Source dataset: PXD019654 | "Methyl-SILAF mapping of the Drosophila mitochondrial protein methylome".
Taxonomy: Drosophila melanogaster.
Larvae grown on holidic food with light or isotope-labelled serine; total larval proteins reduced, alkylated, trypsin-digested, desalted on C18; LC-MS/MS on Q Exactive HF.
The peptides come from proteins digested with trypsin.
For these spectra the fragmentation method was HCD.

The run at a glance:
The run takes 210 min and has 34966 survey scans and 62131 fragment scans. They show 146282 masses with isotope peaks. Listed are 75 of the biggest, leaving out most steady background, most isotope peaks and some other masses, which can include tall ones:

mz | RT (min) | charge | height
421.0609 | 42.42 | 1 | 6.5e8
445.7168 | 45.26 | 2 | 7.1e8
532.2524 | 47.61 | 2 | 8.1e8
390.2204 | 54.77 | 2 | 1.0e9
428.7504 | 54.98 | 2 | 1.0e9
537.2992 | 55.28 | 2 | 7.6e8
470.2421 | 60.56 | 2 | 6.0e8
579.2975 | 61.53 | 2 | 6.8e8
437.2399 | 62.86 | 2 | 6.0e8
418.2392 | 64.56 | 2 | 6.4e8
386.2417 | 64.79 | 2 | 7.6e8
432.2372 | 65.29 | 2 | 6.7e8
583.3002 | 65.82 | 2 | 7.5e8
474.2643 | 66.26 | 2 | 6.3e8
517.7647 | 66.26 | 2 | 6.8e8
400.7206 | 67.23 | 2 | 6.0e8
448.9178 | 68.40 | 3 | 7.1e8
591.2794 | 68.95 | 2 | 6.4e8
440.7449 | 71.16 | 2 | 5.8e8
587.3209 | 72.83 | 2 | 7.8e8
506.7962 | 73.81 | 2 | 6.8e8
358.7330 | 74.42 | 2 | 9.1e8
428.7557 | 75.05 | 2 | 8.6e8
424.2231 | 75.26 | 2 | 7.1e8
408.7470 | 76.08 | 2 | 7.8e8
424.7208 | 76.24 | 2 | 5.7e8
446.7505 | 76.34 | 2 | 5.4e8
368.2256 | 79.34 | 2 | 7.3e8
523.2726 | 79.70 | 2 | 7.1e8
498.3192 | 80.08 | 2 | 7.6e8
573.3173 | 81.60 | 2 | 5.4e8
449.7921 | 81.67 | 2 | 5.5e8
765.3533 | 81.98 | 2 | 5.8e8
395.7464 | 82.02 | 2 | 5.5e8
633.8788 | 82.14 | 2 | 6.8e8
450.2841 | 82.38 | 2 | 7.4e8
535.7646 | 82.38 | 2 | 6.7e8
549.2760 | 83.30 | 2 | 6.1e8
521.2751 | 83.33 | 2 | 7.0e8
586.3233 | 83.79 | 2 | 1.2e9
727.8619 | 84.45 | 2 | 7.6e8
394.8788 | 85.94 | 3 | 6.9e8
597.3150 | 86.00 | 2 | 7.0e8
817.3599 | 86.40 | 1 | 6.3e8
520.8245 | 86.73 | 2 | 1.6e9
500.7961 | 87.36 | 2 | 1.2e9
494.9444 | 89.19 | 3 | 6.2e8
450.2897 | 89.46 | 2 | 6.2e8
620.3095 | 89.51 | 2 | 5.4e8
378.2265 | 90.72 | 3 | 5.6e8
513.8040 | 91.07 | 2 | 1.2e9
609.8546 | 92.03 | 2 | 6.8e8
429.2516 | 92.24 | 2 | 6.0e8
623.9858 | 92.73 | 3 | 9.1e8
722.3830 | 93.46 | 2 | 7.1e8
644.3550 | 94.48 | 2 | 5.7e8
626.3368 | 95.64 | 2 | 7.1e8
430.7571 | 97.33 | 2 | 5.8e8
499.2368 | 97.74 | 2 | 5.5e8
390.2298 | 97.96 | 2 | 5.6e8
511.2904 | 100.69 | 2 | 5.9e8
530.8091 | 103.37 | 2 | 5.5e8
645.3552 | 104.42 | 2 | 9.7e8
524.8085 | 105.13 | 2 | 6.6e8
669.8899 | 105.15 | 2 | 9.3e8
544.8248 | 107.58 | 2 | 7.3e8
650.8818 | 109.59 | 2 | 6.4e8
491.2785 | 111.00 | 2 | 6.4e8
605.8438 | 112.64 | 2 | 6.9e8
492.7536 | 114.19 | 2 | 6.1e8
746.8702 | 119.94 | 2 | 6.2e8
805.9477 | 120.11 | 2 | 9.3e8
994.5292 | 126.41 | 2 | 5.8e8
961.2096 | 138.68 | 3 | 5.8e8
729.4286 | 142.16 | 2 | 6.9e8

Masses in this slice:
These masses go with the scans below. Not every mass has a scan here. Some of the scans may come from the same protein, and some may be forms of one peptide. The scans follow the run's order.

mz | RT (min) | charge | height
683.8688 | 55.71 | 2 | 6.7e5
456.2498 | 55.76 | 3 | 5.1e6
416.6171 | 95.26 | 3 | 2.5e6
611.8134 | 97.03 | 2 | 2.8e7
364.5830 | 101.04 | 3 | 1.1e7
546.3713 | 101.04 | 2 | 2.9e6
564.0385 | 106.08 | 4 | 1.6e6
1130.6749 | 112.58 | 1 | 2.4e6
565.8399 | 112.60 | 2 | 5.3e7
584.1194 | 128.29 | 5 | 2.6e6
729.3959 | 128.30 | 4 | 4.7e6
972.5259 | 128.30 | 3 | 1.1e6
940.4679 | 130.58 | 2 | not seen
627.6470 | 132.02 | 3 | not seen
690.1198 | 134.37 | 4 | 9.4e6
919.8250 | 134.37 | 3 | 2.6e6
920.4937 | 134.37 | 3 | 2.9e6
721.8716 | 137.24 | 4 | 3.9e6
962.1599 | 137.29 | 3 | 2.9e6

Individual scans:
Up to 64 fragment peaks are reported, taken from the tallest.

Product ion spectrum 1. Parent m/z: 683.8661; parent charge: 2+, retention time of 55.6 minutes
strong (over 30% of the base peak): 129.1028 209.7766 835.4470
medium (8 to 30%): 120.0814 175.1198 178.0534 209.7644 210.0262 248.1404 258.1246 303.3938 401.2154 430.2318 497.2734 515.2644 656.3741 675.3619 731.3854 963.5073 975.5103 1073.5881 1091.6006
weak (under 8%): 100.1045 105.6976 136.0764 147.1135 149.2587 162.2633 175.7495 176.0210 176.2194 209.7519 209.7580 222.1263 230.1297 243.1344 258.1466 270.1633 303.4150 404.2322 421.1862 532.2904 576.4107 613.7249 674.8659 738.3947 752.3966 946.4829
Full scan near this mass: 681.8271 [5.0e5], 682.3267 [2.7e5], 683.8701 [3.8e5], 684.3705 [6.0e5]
Top hit: QFKQPSHIPER
How sure: very high, 99%
Source protein: GH17623p (CG3364, Q7K332)
Peak assignments:
- y7, 835.4470
- y1, 175.1198
- y3, 401.2154
- y9-H2O, 1073.5881
- precursor-NH3++, 675.3619
- y8, 963.5073
- b4-NH3, 515.2644
- a2, 248.1404
- y9, 1091.6006
- y4-NH3, 497.2734
- imm. F, 120.0814
- b2-H2O, 258.1246
- precursor-H2O++, 674.8659
- y8-NH3, 946.4829
- b3, 404.2322
- b4, 532.2904
- y6, 738.3947

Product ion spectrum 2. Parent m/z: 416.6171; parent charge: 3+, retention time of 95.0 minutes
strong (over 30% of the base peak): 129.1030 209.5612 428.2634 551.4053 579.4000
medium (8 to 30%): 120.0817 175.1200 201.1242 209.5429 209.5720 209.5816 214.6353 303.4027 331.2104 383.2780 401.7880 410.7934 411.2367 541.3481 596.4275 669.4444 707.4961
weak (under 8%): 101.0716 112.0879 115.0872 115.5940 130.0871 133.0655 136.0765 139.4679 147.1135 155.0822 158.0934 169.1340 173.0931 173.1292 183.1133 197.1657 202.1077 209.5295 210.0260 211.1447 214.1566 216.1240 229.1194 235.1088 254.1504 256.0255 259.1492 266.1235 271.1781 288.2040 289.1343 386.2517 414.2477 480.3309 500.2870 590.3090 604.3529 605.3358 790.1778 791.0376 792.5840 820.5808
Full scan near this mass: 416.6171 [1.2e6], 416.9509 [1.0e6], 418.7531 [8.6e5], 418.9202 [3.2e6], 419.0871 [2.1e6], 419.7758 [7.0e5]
Top hit: RLLPVKLPGVR
How sure: very high, 99%
Source protein: GH17623p (CG3364, Q7K332)
Peak assignments:
- y4, 428.2634
- b5, 579.4000
- a5, 551.4053
- b3, 383.2780
- y5, 541.3481
- b6, 707.4961
- y1, 175.1200
- y6, 669.4444
- y4++, 214.6353
- y3, 331.2104
- b7-H2O++, 401.7880
- b7++, 410.7934
- y4-NH3, 411.2367
- a7, 792.5840
- y1-NH3, 158.0934
- b7, 820.5808
- imm. R-NH3, 112.0879
- y5++, 271.1781
- PG internal, 155.0822
- PGV internal, 254.1504
- b4, 480.3309
- LP internal, 211.1447

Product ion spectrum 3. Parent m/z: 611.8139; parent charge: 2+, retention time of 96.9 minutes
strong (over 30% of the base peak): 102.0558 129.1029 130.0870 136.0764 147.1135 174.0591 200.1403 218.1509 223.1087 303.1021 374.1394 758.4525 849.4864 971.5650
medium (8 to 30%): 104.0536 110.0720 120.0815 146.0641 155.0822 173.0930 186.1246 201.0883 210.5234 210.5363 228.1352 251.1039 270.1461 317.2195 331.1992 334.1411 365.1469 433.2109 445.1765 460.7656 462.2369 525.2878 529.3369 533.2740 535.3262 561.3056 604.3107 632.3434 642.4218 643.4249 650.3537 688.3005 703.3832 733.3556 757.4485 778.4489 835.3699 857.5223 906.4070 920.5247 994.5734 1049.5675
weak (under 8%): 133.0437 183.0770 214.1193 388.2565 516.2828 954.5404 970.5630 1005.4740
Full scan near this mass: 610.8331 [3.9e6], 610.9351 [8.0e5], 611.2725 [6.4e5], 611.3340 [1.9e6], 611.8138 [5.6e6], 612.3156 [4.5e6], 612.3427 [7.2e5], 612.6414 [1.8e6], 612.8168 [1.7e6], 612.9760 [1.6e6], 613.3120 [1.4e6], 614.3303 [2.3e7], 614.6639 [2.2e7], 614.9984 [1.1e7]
Top hit: (ac)-MEAAKDFAVAK
How sure: very high, 99%
Source protein: GH17623p (CG3364, Q7K332)
Peak assignments:
- y1-H2O, 129.1029
- y1, 147.1135
- y2, 218.1509
- b2, 303.1021
- b3, 374.1394
- b1, 174.0591
- y2-H2O, 200.1403
- y8, 849.4864
- y1-NH3, 130.0870
- imm. E, 102.0558
- a1, 146.0641
- y7, 778.4489
- y6, 650.3537
- y9, 920.5247
- b8, 906.4070
- y5, 535.3262
- y6-H2O, 632.3434
- imm. M, 104.0536
- imm. F, 120.0815
- b6, 688.3005
- DFA internal, 334.1411
- b4, 445.1765
- EA-CO internal, 173.0930
- y10, 1049.5675
- y9++, 460.7656
- AKDF internal, 462.2369
- y3, 317.2195
- EA internal, 201.0883
- b7, 835.3699
- y10++, 525.2878
- DFAV internal, 433.2109
- y4, 388.2565
- y10-H2O++, 516.2828
- EA-H2O internal, 183.0770
- b9, 1005.4740

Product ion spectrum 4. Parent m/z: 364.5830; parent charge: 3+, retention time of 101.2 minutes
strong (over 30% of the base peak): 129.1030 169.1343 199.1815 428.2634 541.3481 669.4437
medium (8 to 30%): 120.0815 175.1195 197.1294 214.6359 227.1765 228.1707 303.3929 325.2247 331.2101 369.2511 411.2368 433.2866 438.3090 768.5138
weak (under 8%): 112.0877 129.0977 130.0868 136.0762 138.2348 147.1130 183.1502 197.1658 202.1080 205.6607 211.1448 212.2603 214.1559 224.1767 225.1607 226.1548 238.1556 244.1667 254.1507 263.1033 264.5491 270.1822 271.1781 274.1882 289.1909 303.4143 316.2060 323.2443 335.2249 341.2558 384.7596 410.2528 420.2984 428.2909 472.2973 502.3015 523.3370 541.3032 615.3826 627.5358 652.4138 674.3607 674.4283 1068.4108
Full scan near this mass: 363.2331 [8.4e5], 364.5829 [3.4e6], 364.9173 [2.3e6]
Relative to scan 2, this peptide measures about 156.10 Da lighter. The peaks in common include that scan's y1, y3, y4, y4++, y5, y5++ and y6. Moved by the same mass: scan 2's b3 to 227.1765 (b2 here).
Top hit: LLPVKLPGVR
How sure: very high, 99%
Source protein: GH17623p (CG3364, Q7K332)
Peak assignments:
- y4, 428.2634
- y6, 669.4437
- a2, 199.1815
- PV-CO internal, 169.1343
- y5, 541.3481
- y7, 768.5138
- PV internal, 197.1294
- LPVK internal, 438.3090
- b2, 227.1765
- y3, 331.2101
- y8++, 433.2866
- y1, 175.1195
- PVK internal, 325.2247
- y4-NH3, 411.2368
- y4++, 214.6359
- VK internal, 228.1707
- VKL internal, 341.2558
- y6++, 335.2249
- y7++, 384.7596
- y2, 274.1882
- LP internal, 211.1448
- LP-CO internal, 183.1502
- y4-H2O, 410.2528
- y5++, 271.1781
- y6-NH3, 652.4138
- PGV internal, 254.1507
- imm. R-NH3, 112.0877
- y8+++, 289.1909

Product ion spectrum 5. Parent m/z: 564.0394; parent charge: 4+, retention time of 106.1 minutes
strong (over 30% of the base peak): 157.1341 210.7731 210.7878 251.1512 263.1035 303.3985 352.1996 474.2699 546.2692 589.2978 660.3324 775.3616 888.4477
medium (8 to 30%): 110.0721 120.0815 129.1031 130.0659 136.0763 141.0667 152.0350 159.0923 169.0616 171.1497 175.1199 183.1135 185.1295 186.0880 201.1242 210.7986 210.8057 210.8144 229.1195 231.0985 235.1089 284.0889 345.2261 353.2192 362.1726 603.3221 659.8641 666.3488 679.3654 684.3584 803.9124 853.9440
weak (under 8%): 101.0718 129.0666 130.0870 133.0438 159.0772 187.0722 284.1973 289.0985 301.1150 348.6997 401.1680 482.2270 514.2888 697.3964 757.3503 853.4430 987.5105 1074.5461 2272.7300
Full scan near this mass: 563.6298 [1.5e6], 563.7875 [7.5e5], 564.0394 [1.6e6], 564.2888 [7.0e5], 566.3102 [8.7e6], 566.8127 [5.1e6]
Top hit: GQDFVVC(cam)QLC(cam)LVHPPRGNR selected as M+1
How sure: high, 90%
Source protein: GH17623p (CG3364, Q7K332)
Peak assignments:
- b2, 186.0880
- imm. F, 120.0815
- y1, 175.1199
- y13++, 803.9124
- y10++, 603.3221
- b2-NH3, 169.0616
- y11++, 659.8641
- y6-NH3, 679.3654
- imm. H, 110.0721
- b3-NH3, 284.0889
- y14++ isotope, 853.9440
- y14++, 853.4430
- b3, 301.1150
- imm. Q, 101.0718
- y6++, 348.6997
- imm. C(cam), 133.0438

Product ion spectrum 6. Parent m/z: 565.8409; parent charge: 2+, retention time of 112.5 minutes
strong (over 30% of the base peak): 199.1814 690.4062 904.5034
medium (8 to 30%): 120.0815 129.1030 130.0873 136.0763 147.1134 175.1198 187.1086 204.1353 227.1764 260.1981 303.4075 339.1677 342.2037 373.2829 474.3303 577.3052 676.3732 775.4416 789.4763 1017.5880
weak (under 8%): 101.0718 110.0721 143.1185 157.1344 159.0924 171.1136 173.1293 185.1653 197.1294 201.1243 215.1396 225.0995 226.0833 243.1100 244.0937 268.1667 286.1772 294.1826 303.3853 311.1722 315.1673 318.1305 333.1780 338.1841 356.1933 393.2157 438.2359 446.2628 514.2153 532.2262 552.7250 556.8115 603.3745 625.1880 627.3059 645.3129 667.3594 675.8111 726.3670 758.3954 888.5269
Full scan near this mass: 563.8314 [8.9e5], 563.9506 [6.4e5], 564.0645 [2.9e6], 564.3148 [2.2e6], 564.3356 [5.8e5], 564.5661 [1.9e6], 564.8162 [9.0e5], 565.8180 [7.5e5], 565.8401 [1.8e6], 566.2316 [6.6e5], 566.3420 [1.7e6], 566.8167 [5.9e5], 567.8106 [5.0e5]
Top hit: LLDVSETLLK
How sure: very high, 99%
Source protein: GH17623p (CG3364, Q7K332)
Peak assignments:
- a2, 199.1814
- y8, 904.5034
- y6, 690.4062
- b2, 227.1764
- b3, 342.2037
- y7, 789.4763
- y1, 147.1134
- y1-H2O, 129.1030
- y9, 1017.5880
- y4, 474.3303
- VS internal, 187.1086
- y3, 373.2829
- y1-NH3, 130.0873
- y2, 260.1981
- SET internal, 318.1305
- TL internal, 215.1396
- y5, 603.3745
- TL-H2O internal, 197.1294
- b7, 758.3954

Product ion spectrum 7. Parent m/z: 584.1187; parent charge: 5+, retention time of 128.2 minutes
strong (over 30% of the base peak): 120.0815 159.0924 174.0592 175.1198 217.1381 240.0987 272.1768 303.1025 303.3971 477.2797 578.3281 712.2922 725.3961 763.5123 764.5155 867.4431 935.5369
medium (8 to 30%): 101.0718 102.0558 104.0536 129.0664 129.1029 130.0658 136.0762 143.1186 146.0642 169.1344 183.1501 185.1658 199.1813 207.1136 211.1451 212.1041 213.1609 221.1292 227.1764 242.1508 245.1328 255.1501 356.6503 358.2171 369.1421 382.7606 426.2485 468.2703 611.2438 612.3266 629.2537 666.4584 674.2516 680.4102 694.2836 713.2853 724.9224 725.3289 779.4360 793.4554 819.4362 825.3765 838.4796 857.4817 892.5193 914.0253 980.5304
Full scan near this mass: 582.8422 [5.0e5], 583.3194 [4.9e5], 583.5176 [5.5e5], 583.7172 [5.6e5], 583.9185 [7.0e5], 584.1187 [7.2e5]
Top hit: QQEQDTLLMIQHRPLFPIFTSSKR selected as M+3
How sure: high, 90%
Source protein: GH17623p (CG3364, Q7K332)
Peak assignments:
- y6, 725.3961
- imm. F, 120.0815
- y5, 578.3281
- b2-NH3, 240.0987
- y8, 935.5369
- y4, 477.2797
- b6-H2O, 712.2922
- y1, 175.1198
- imm. E, 102.0558
- y7, 838.4796
- imm. M, 104.0536
- y14++, 857.4817
- y8++, 468.2703
- b5-H2O, 611.2438
- a1, 101.0718
- y13++, 793.4554
- b7-H2O, 825.3765
- y15++, 914.0253
- b3-NH3, 369.1421
- b5, 629.2537
- LLM internal, 358.2171
- y12++, 724.9224

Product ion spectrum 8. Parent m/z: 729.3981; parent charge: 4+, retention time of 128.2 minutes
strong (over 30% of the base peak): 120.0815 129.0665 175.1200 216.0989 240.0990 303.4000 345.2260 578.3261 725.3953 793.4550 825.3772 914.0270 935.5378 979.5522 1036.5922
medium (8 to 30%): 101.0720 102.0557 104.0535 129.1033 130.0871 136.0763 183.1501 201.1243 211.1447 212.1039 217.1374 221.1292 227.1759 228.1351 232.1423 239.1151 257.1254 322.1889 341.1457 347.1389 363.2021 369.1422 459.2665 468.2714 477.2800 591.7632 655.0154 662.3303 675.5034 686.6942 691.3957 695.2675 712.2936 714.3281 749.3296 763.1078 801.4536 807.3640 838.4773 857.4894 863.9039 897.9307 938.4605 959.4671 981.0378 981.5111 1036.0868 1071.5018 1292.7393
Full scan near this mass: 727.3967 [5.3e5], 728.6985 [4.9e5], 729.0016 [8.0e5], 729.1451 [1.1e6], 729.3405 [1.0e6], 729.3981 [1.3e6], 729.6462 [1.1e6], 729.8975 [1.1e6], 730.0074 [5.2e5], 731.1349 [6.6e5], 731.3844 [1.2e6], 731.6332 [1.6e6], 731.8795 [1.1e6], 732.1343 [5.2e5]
Top hit: QQEQDTLLMIQHRPLFPIFTSSKR selected as M+1
How sure: very high, 99%
Source protein: GH17623p (CG3364, Q7K332)
Peak assignments:
- y6, 725.3953
- b2-NH3, 240.0990
- y17++ isotope, 1036.5922
- y15++, 914.0270
- imm. F, 120.0815
- y16++, 979.5522
- y8, 935.5378
- y1, 175.1200
- y5, 578.3261
- y13++, 793.4550
- b7-H2O, 825.3772
- y14++, 857.4894
- y8++, 468.2714
- a1, 101.0720
- y17++, 1036.0868
- PL-CO internal, 183.1501
- y4, 477.2800
- b16-NH3++, 981.5111
- b8-H2O, 938.4605
- y7, 838.4773
- b3-NH3, 369.1422
- imm. E, 102.0557
- imm. M, 104.0535
- b6-H2O, 712.2936
- b2, 257.1254
- PL internal, 211.1447
- y11, 1292.7393
- y6++, 363.2021
- y4-H2O, 459.2665
- b2-H2O, 239.1151
- LL internal, 227.1759

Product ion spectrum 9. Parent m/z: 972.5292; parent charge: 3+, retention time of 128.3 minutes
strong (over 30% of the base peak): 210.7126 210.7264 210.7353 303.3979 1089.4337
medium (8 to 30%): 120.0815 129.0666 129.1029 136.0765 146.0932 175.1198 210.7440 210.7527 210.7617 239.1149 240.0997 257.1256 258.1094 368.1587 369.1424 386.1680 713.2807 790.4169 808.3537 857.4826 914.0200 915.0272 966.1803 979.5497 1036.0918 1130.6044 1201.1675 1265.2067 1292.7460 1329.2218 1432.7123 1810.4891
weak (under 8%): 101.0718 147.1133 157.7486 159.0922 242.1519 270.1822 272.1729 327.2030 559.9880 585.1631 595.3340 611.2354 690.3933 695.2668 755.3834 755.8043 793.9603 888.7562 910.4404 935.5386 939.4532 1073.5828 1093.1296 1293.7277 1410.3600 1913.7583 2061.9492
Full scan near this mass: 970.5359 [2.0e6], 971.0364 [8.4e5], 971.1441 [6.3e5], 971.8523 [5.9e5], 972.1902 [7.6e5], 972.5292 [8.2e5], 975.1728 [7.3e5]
Top hit: QQEQDTLLMIQHRPLFPIFTSSKR selected as M+2
How sure: high, 90%
Source protein: GH17623p (CG3364, Q7K332)
Peak assignments:
- b2-NH3, 240.0997
- y1, 175.1198
- y16++, 979.5497
- b2-H2O, 239.1149
- y17++, 1036.0918
- precursor-NH3+++, 966.1803
- y22++, 1329.2218
- b3-NH3, 369.1424
- imm. F, 120.0815
- y14++, 857.4826
- y11, 1292.7460
- b6-NH3, 713.2807
- b2, 257.1256
- b3, 386.1680
- b3-H2O, 368.1587
- y15++, 914.0200
- a1, 101.0718
- y8, 935.5386
- b8-NH3, 939.4532

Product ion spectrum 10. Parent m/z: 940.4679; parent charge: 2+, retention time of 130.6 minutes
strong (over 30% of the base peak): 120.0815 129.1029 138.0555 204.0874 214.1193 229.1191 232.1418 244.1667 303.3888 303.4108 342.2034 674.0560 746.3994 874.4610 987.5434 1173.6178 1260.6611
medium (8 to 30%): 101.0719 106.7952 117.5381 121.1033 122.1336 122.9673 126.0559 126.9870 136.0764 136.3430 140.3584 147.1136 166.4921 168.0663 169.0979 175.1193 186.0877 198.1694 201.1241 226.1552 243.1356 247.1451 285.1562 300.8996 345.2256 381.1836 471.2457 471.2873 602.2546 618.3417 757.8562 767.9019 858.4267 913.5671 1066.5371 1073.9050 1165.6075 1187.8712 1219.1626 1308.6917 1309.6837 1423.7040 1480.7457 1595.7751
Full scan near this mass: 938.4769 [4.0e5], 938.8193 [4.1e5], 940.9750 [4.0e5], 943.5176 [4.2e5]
Top hit: VNAN(deam)GYSWLQQC(cam)LIGR
How sure: high, 90%
Source protein: GH17623p (CG3364, Q7K332)
Peak assignments:
- y10, 1260.6611
- y7, 874.4610
- y2, 232.1418
- b2, 214.1193
- y9, 1173.6178
- y8, 987.5434
- y6, 746.3994
- y5, 618.3417
- b3, 285.1562
- imm. Y, 136.0764
- y12, 1480.7457
- y3, 345.2256
- y1, 175.1193
- y13, 1595.7751
- y11, 1423.7040
- b6-H2O, 602.2546
- imm. Q, 101.0719

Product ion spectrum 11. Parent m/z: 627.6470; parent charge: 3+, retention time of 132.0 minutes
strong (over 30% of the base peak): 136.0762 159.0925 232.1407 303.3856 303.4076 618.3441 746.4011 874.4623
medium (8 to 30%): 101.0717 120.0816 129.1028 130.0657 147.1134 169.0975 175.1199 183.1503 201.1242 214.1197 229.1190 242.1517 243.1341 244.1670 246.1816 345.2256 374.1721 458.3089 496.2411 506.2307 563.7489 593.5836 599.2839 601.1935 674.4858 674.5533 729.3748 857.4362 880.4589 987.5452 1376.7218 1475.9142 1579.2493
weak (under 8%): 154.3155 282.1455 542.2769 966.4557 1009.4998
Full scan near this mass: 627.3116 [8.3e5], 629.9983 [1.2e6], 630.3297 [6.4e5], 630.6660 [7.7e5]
Top hit: VNAN(deam)GYSWLQQC(cam)LIGR selected as M+1
How sure: high, 90%
Source protein: GH17623p (CG3364, Q7K332)
Peak assignments:
- y6, 746.4011
- y7, 874.4623
- y2, 232.1407
- imm. W, 159.0925
- y5, 618.3441
- imm. Y, 136.0762
- y3, 345.2256
- b2, 214.1197
- y4, 458.3089
- y1, 175.1199
- y6-NH3, 729.3748
- imm. Q, 101.0717
- y8, 987.5452
- y7-NH3, 857.4362

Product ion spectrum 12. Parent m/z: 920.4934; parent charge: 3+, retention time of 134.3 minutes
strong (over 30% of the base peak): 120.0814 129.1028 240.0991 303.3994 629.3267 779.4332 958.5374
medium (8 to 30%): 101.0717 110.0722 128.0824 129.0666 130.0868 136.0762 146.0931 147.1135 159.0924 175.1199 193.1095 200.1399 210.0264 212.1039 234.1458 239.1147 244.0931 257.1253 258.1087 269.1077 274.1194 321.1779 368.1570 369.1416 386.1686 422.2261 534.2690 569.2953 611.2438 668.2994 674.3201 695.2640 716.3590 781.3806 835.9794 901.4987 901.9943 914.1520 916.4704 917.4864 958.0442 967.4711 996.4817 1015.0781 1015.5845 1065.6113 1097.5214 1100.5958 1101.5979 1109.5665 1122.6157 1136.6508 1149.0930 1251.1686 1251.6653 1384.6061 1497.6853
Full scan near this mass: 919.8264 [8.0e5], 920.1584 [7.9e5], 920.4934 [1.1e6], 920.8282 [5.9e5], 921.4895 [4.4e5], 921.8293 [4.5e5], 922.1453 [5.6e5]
Top hit: QQEQDTLLMIQHRPLFPIFTSSK selected as M+2
How sure: very high, 99%
Source protein: GH17623p (CG3364, Q7K332)
Peak assignments:
- b2-NH3, 240.0991
- y7, 779.4332
- y1-H2O, 129.1028
- imm. F, 120.0814
- y16++ isotope, 958.5374
- a1, 101.0717
- precursor-NH3+++, 914.1520
- b3-NH3, 369.1416
- y21++ isotope, 1251.6653
- y15++ isotope, 901.9943
- y5, 569.2953
- y4, 422.2261
- b2, 257.1253
- y19++, 1122.6157
- y2, 234.1458
- b2-H2O, 239.1147
- y3, 321.1779
- b3, 386.1686
- imm. H, 110.0722
- y15++, 901.4987
- y16++, 958.0442
- b3-H2O, 368.1570
- y1, 147.1135
- b5-H2O, 611.2438
- y14++, 835.9794
- y21++, 1251.1686
- y1-NH3, 130.0868

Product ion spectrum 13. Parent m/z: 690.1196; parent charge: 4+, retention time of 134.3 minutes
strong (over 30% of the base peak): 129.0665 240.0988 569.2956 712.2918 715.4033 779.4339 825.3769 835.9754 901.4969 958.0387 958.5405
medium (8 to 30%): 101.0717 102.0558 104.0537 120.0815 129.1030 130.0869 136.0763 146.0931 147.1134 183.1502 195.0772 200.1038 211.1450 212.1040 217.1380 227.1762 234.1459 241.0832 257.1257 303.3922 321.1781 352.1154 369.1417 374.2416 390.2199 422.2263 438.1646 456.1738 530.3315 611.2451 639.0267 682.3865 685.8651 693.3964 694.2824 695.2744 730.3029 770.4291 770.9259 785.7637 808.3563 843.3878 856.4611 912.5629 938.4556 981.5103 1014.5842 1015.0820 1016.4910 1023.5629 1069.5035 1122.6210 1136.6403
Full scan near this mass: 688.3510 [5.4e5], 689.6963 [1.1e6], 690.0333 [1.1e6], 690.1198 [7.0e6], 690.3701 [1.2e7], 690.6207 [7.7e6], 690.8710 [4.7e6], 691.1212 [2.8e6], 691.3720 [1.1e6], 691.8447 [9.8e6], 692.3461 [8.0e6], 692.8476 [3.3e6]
Top hit: QQEQDTLLMIQHRPLFPIFTSSK
How sure: very high, 99%
Source protein: GH17623p (CG3364, Q7K332)
Peak assignments:
- y7, 779.4339
- y15++, 901.4969
- y16++ isotope, 958.5405
- b2-NH3, 240.0988
- y14++, 835.9754
- y16++, 958.0387
- b7-H2O, 825.3769
- y5, 569.2956
- y12++, 715.4033
- b6-H2O, 712.2918
- y4, 422.2263
- y10, 1136.6403
- y3, 321.1781
- imm. M, 104.0537
- imm. F, 120.0815
- y2, 234.1459
- a1, 101.0717
- b8-H2O, 938.4556
- y1, 147.1134
- y1-H2O, 129.1030
- y17++ isotope, 1015.0820
- b5-H2O, 611.2451
- y13-NH3++, 770.9259
- b3-NH3, 369.1417
- y7++, 390.2199
- PL-CO internal, 183.1502
- b7, 843.3878
- y17++, 1014.5842
- LL internal, 227.1762
- y19++, 1122.6210
- b2, 257.1257
- b6, 730.3029
- y1-NH3, 130.0869
- precursor-NH3++++, 685.8651
- b9-H2O, 1069.5035
- y6, 682.3865
- PL internal, 211.1450
- y13-H2O++, 770.4291
- imm. E, 102.0558
- y16+++, 639.0267
- b16-NH3++, 981.5103

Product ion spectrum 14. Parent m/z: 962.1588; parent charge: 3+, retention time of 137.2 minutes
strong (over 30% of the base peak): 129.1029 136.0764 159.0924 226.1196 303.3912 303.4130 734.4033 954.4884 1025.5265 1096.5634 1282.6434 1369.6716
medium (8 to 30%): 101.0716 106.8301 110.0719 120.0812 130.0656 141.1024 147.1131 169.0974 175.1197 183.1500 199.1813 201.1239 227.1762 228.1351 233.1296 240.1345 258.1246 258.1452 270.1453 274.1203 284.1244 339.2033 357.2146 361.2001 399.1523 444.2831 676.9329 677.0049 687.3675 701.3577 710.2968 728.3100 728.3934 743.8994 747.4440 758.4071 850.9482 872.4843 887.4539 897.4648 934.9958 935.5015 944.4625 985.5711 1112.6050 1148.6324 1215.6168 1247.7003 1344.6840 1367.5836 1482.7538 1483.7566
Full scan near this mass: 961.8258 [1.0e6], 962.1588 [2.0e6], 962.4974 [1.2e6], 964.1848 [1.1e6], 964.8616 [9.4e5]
Top hit: KVEQTTAEKEAWLSWAAGYPYIWR selected as M+1
How sure: very high, 98%
Source protein: GH17623p (CG3364, Q7K332)
Peak assignments:
- y8, 1025.5265
- y7, 954.4884
- y5, 734.4033
- y9, 1096.5634
- y11, 1369.6716
- imm. Y, 136.0764
- y10, 1282.6434
- imm. W, 159.0924
- y1, 175.1197
- y6, 897.4648
- b8, 887.4539
- b6, 687.3675
- y12 isotope, 1483.7566
- y12, 1482.7538
- b7, 758.4071
- b12++, 701.3577
- b11, 1215.6168
- b3, 357.2146
- b3-H2O, 339.2033
- SW internal, 274.1203
- imm. Q, 101.0716
- EK-H2O internal, 240.1345
- AW internal, 258.1246
- y2, 361.2001
- LS internal, 201.1239
- EK internal, 258.1452

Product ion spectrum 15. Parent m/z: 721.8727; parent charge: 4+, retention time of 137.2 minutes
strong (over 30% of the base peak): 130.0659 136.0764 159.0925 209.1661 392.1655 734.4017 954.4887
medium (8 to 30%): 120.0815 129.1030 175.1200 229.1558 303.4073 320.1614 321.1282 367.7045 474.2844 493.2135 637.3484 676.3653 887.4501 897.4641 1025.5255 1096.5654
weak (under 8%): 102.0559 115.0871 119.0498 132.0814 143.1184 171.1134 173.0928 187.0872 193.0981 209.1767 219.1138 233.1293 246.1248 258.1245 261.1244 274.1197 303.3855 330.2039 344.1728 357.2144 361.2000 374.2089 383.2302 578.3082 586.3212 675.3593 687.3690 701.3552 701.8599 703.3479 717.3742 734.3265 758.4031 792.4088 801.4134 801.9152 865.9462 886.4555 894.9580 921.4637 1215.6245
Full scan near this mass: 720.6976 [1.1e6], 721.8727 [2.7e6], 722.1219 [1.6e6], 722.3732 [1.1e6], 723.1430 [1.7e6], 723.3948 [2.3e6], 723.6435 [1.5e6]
Top hit: KVEQTTAEKEAWLSWAAGYPYIWR selected as M+1
How sure: very high, 99%
Source protein: GH17623p (CG3364, Q7K332)
Peak assignments:
- y5, 734.4017
- imm. Y, 136.0764
- imm. W, 159.0925
- y7, 954.4887
- y8, 1025.5255
- y5++, 367.7045
- y4, 637.3484
- y3, 474.2844
- y6, 897.4641
- y1, 175.1200
- b8, 887.4501
- y9, 1096.5654
- YP internal, 261.1244
- YP-CO internal, 233.1293
- b14-H2O++, 792.4088
- AW internal, 258.1245
- b7, 758.4031
- b14++ isotope, 801.9152
- b14++, 801.4134
- SW internal, 274.1197
- y2, 361.2000
- TA internal, 173.0928
- b6, 687.3690
- PYI internal, 374.2089
- b12++ isotope, 701.8599
- y2-NH3, 344.1728
- SW-CO internal, 246.1248
- imm. E, 102.0559
- b3, 357.2144
- b5, 586.3212
- b11, 1215.6245
- b12++, 701.3552
- b16-NH3++, 921.4637

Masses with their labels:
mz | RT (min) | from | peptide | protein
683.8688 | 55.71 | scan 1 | QFKQPSHIPER | GH17623p (Q7K332)
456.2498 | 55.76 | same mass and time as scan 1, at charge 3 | QFKQPSHIPER | GH17623p (Q7K332)
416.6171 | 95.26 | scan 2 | RLLPVKLPGVR | GH17623p (Q7K332)
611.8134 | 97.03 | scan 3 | (ac)-MEAAKDFAVAK | GH17623p (Q7K332)
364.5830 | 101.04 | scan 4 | LLPVKLPGVR | GH17623p (Q7K332)
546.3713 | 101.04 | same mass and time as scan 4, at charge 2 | LLPVKLPGVR | GH17623p (Q7K332)
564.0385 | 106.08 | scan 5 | GQDFVVC(cam)QLC(cam)LVHPPRGNR selected as M+1 | GH17623p (Q7K332)
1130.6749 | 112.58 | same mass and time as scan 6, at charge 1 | LLDVSETLLK | GH17623p (Q7K332)
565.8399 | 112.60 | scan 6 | LLDVSETLLK | GH17623p (Q7K332)
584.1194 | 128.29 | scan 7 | QQEQDTLLMIQHRPLFPIFTSSKR selected as M+3 | GH17623p (Q7K332)
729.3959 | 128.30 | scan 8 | QQEQDTLLMIQHRPLFPIFTSSKR selected as M+1 | GH17623p (Q7K332)
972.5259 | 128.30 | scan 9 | QQEQDTLLMIQHRPLFPIFTSSKR selected as M+2 | GH17623p (Q7K332)
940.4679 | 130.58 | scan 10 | VNAN(deam)GYSWLQQC(cam)LIGR | GH17623p (Q7K332)
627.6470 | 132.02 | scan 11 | VNAN(deam)GYSWLQQC(cam)LIGR selected as M+1 | GH17623p (Q7K332)
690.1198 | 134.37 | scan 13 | QQEQDTLLMIQHRPLFPIFTSSK | GH17623p (Q7K332)
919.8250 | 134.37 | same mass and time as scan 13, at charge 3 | QQEQDTLLMIQHRPLFPIFTSSK | GH17623p (Q7K332)
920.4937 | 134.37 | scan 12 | QQEQDTLLMIQHRPLFPIFTSSK selected as M+2 | GH17623p (Q7K332)
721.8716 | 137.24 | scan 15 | KVEQTTAEKEAWLSWAAGYPYIWR selected as M+1 | GH17623p (Q7K332)
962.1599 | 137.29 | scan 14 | KVEQTTAEKEAWLSWAAGYPYIWR selected as M+1 | GH17623p (Q7K332)

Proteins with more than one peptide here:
- Scans 1, 2, 3, 4, 5, 6, 7, 8, 9, 10, 11, 12, 13, 14 and 15: 10 peptides of GH17623p (CG3364, Q7K332). These scans cover residues 1-11, 53-63, 80-129, 141-169 and 195-218 of its 239 residues.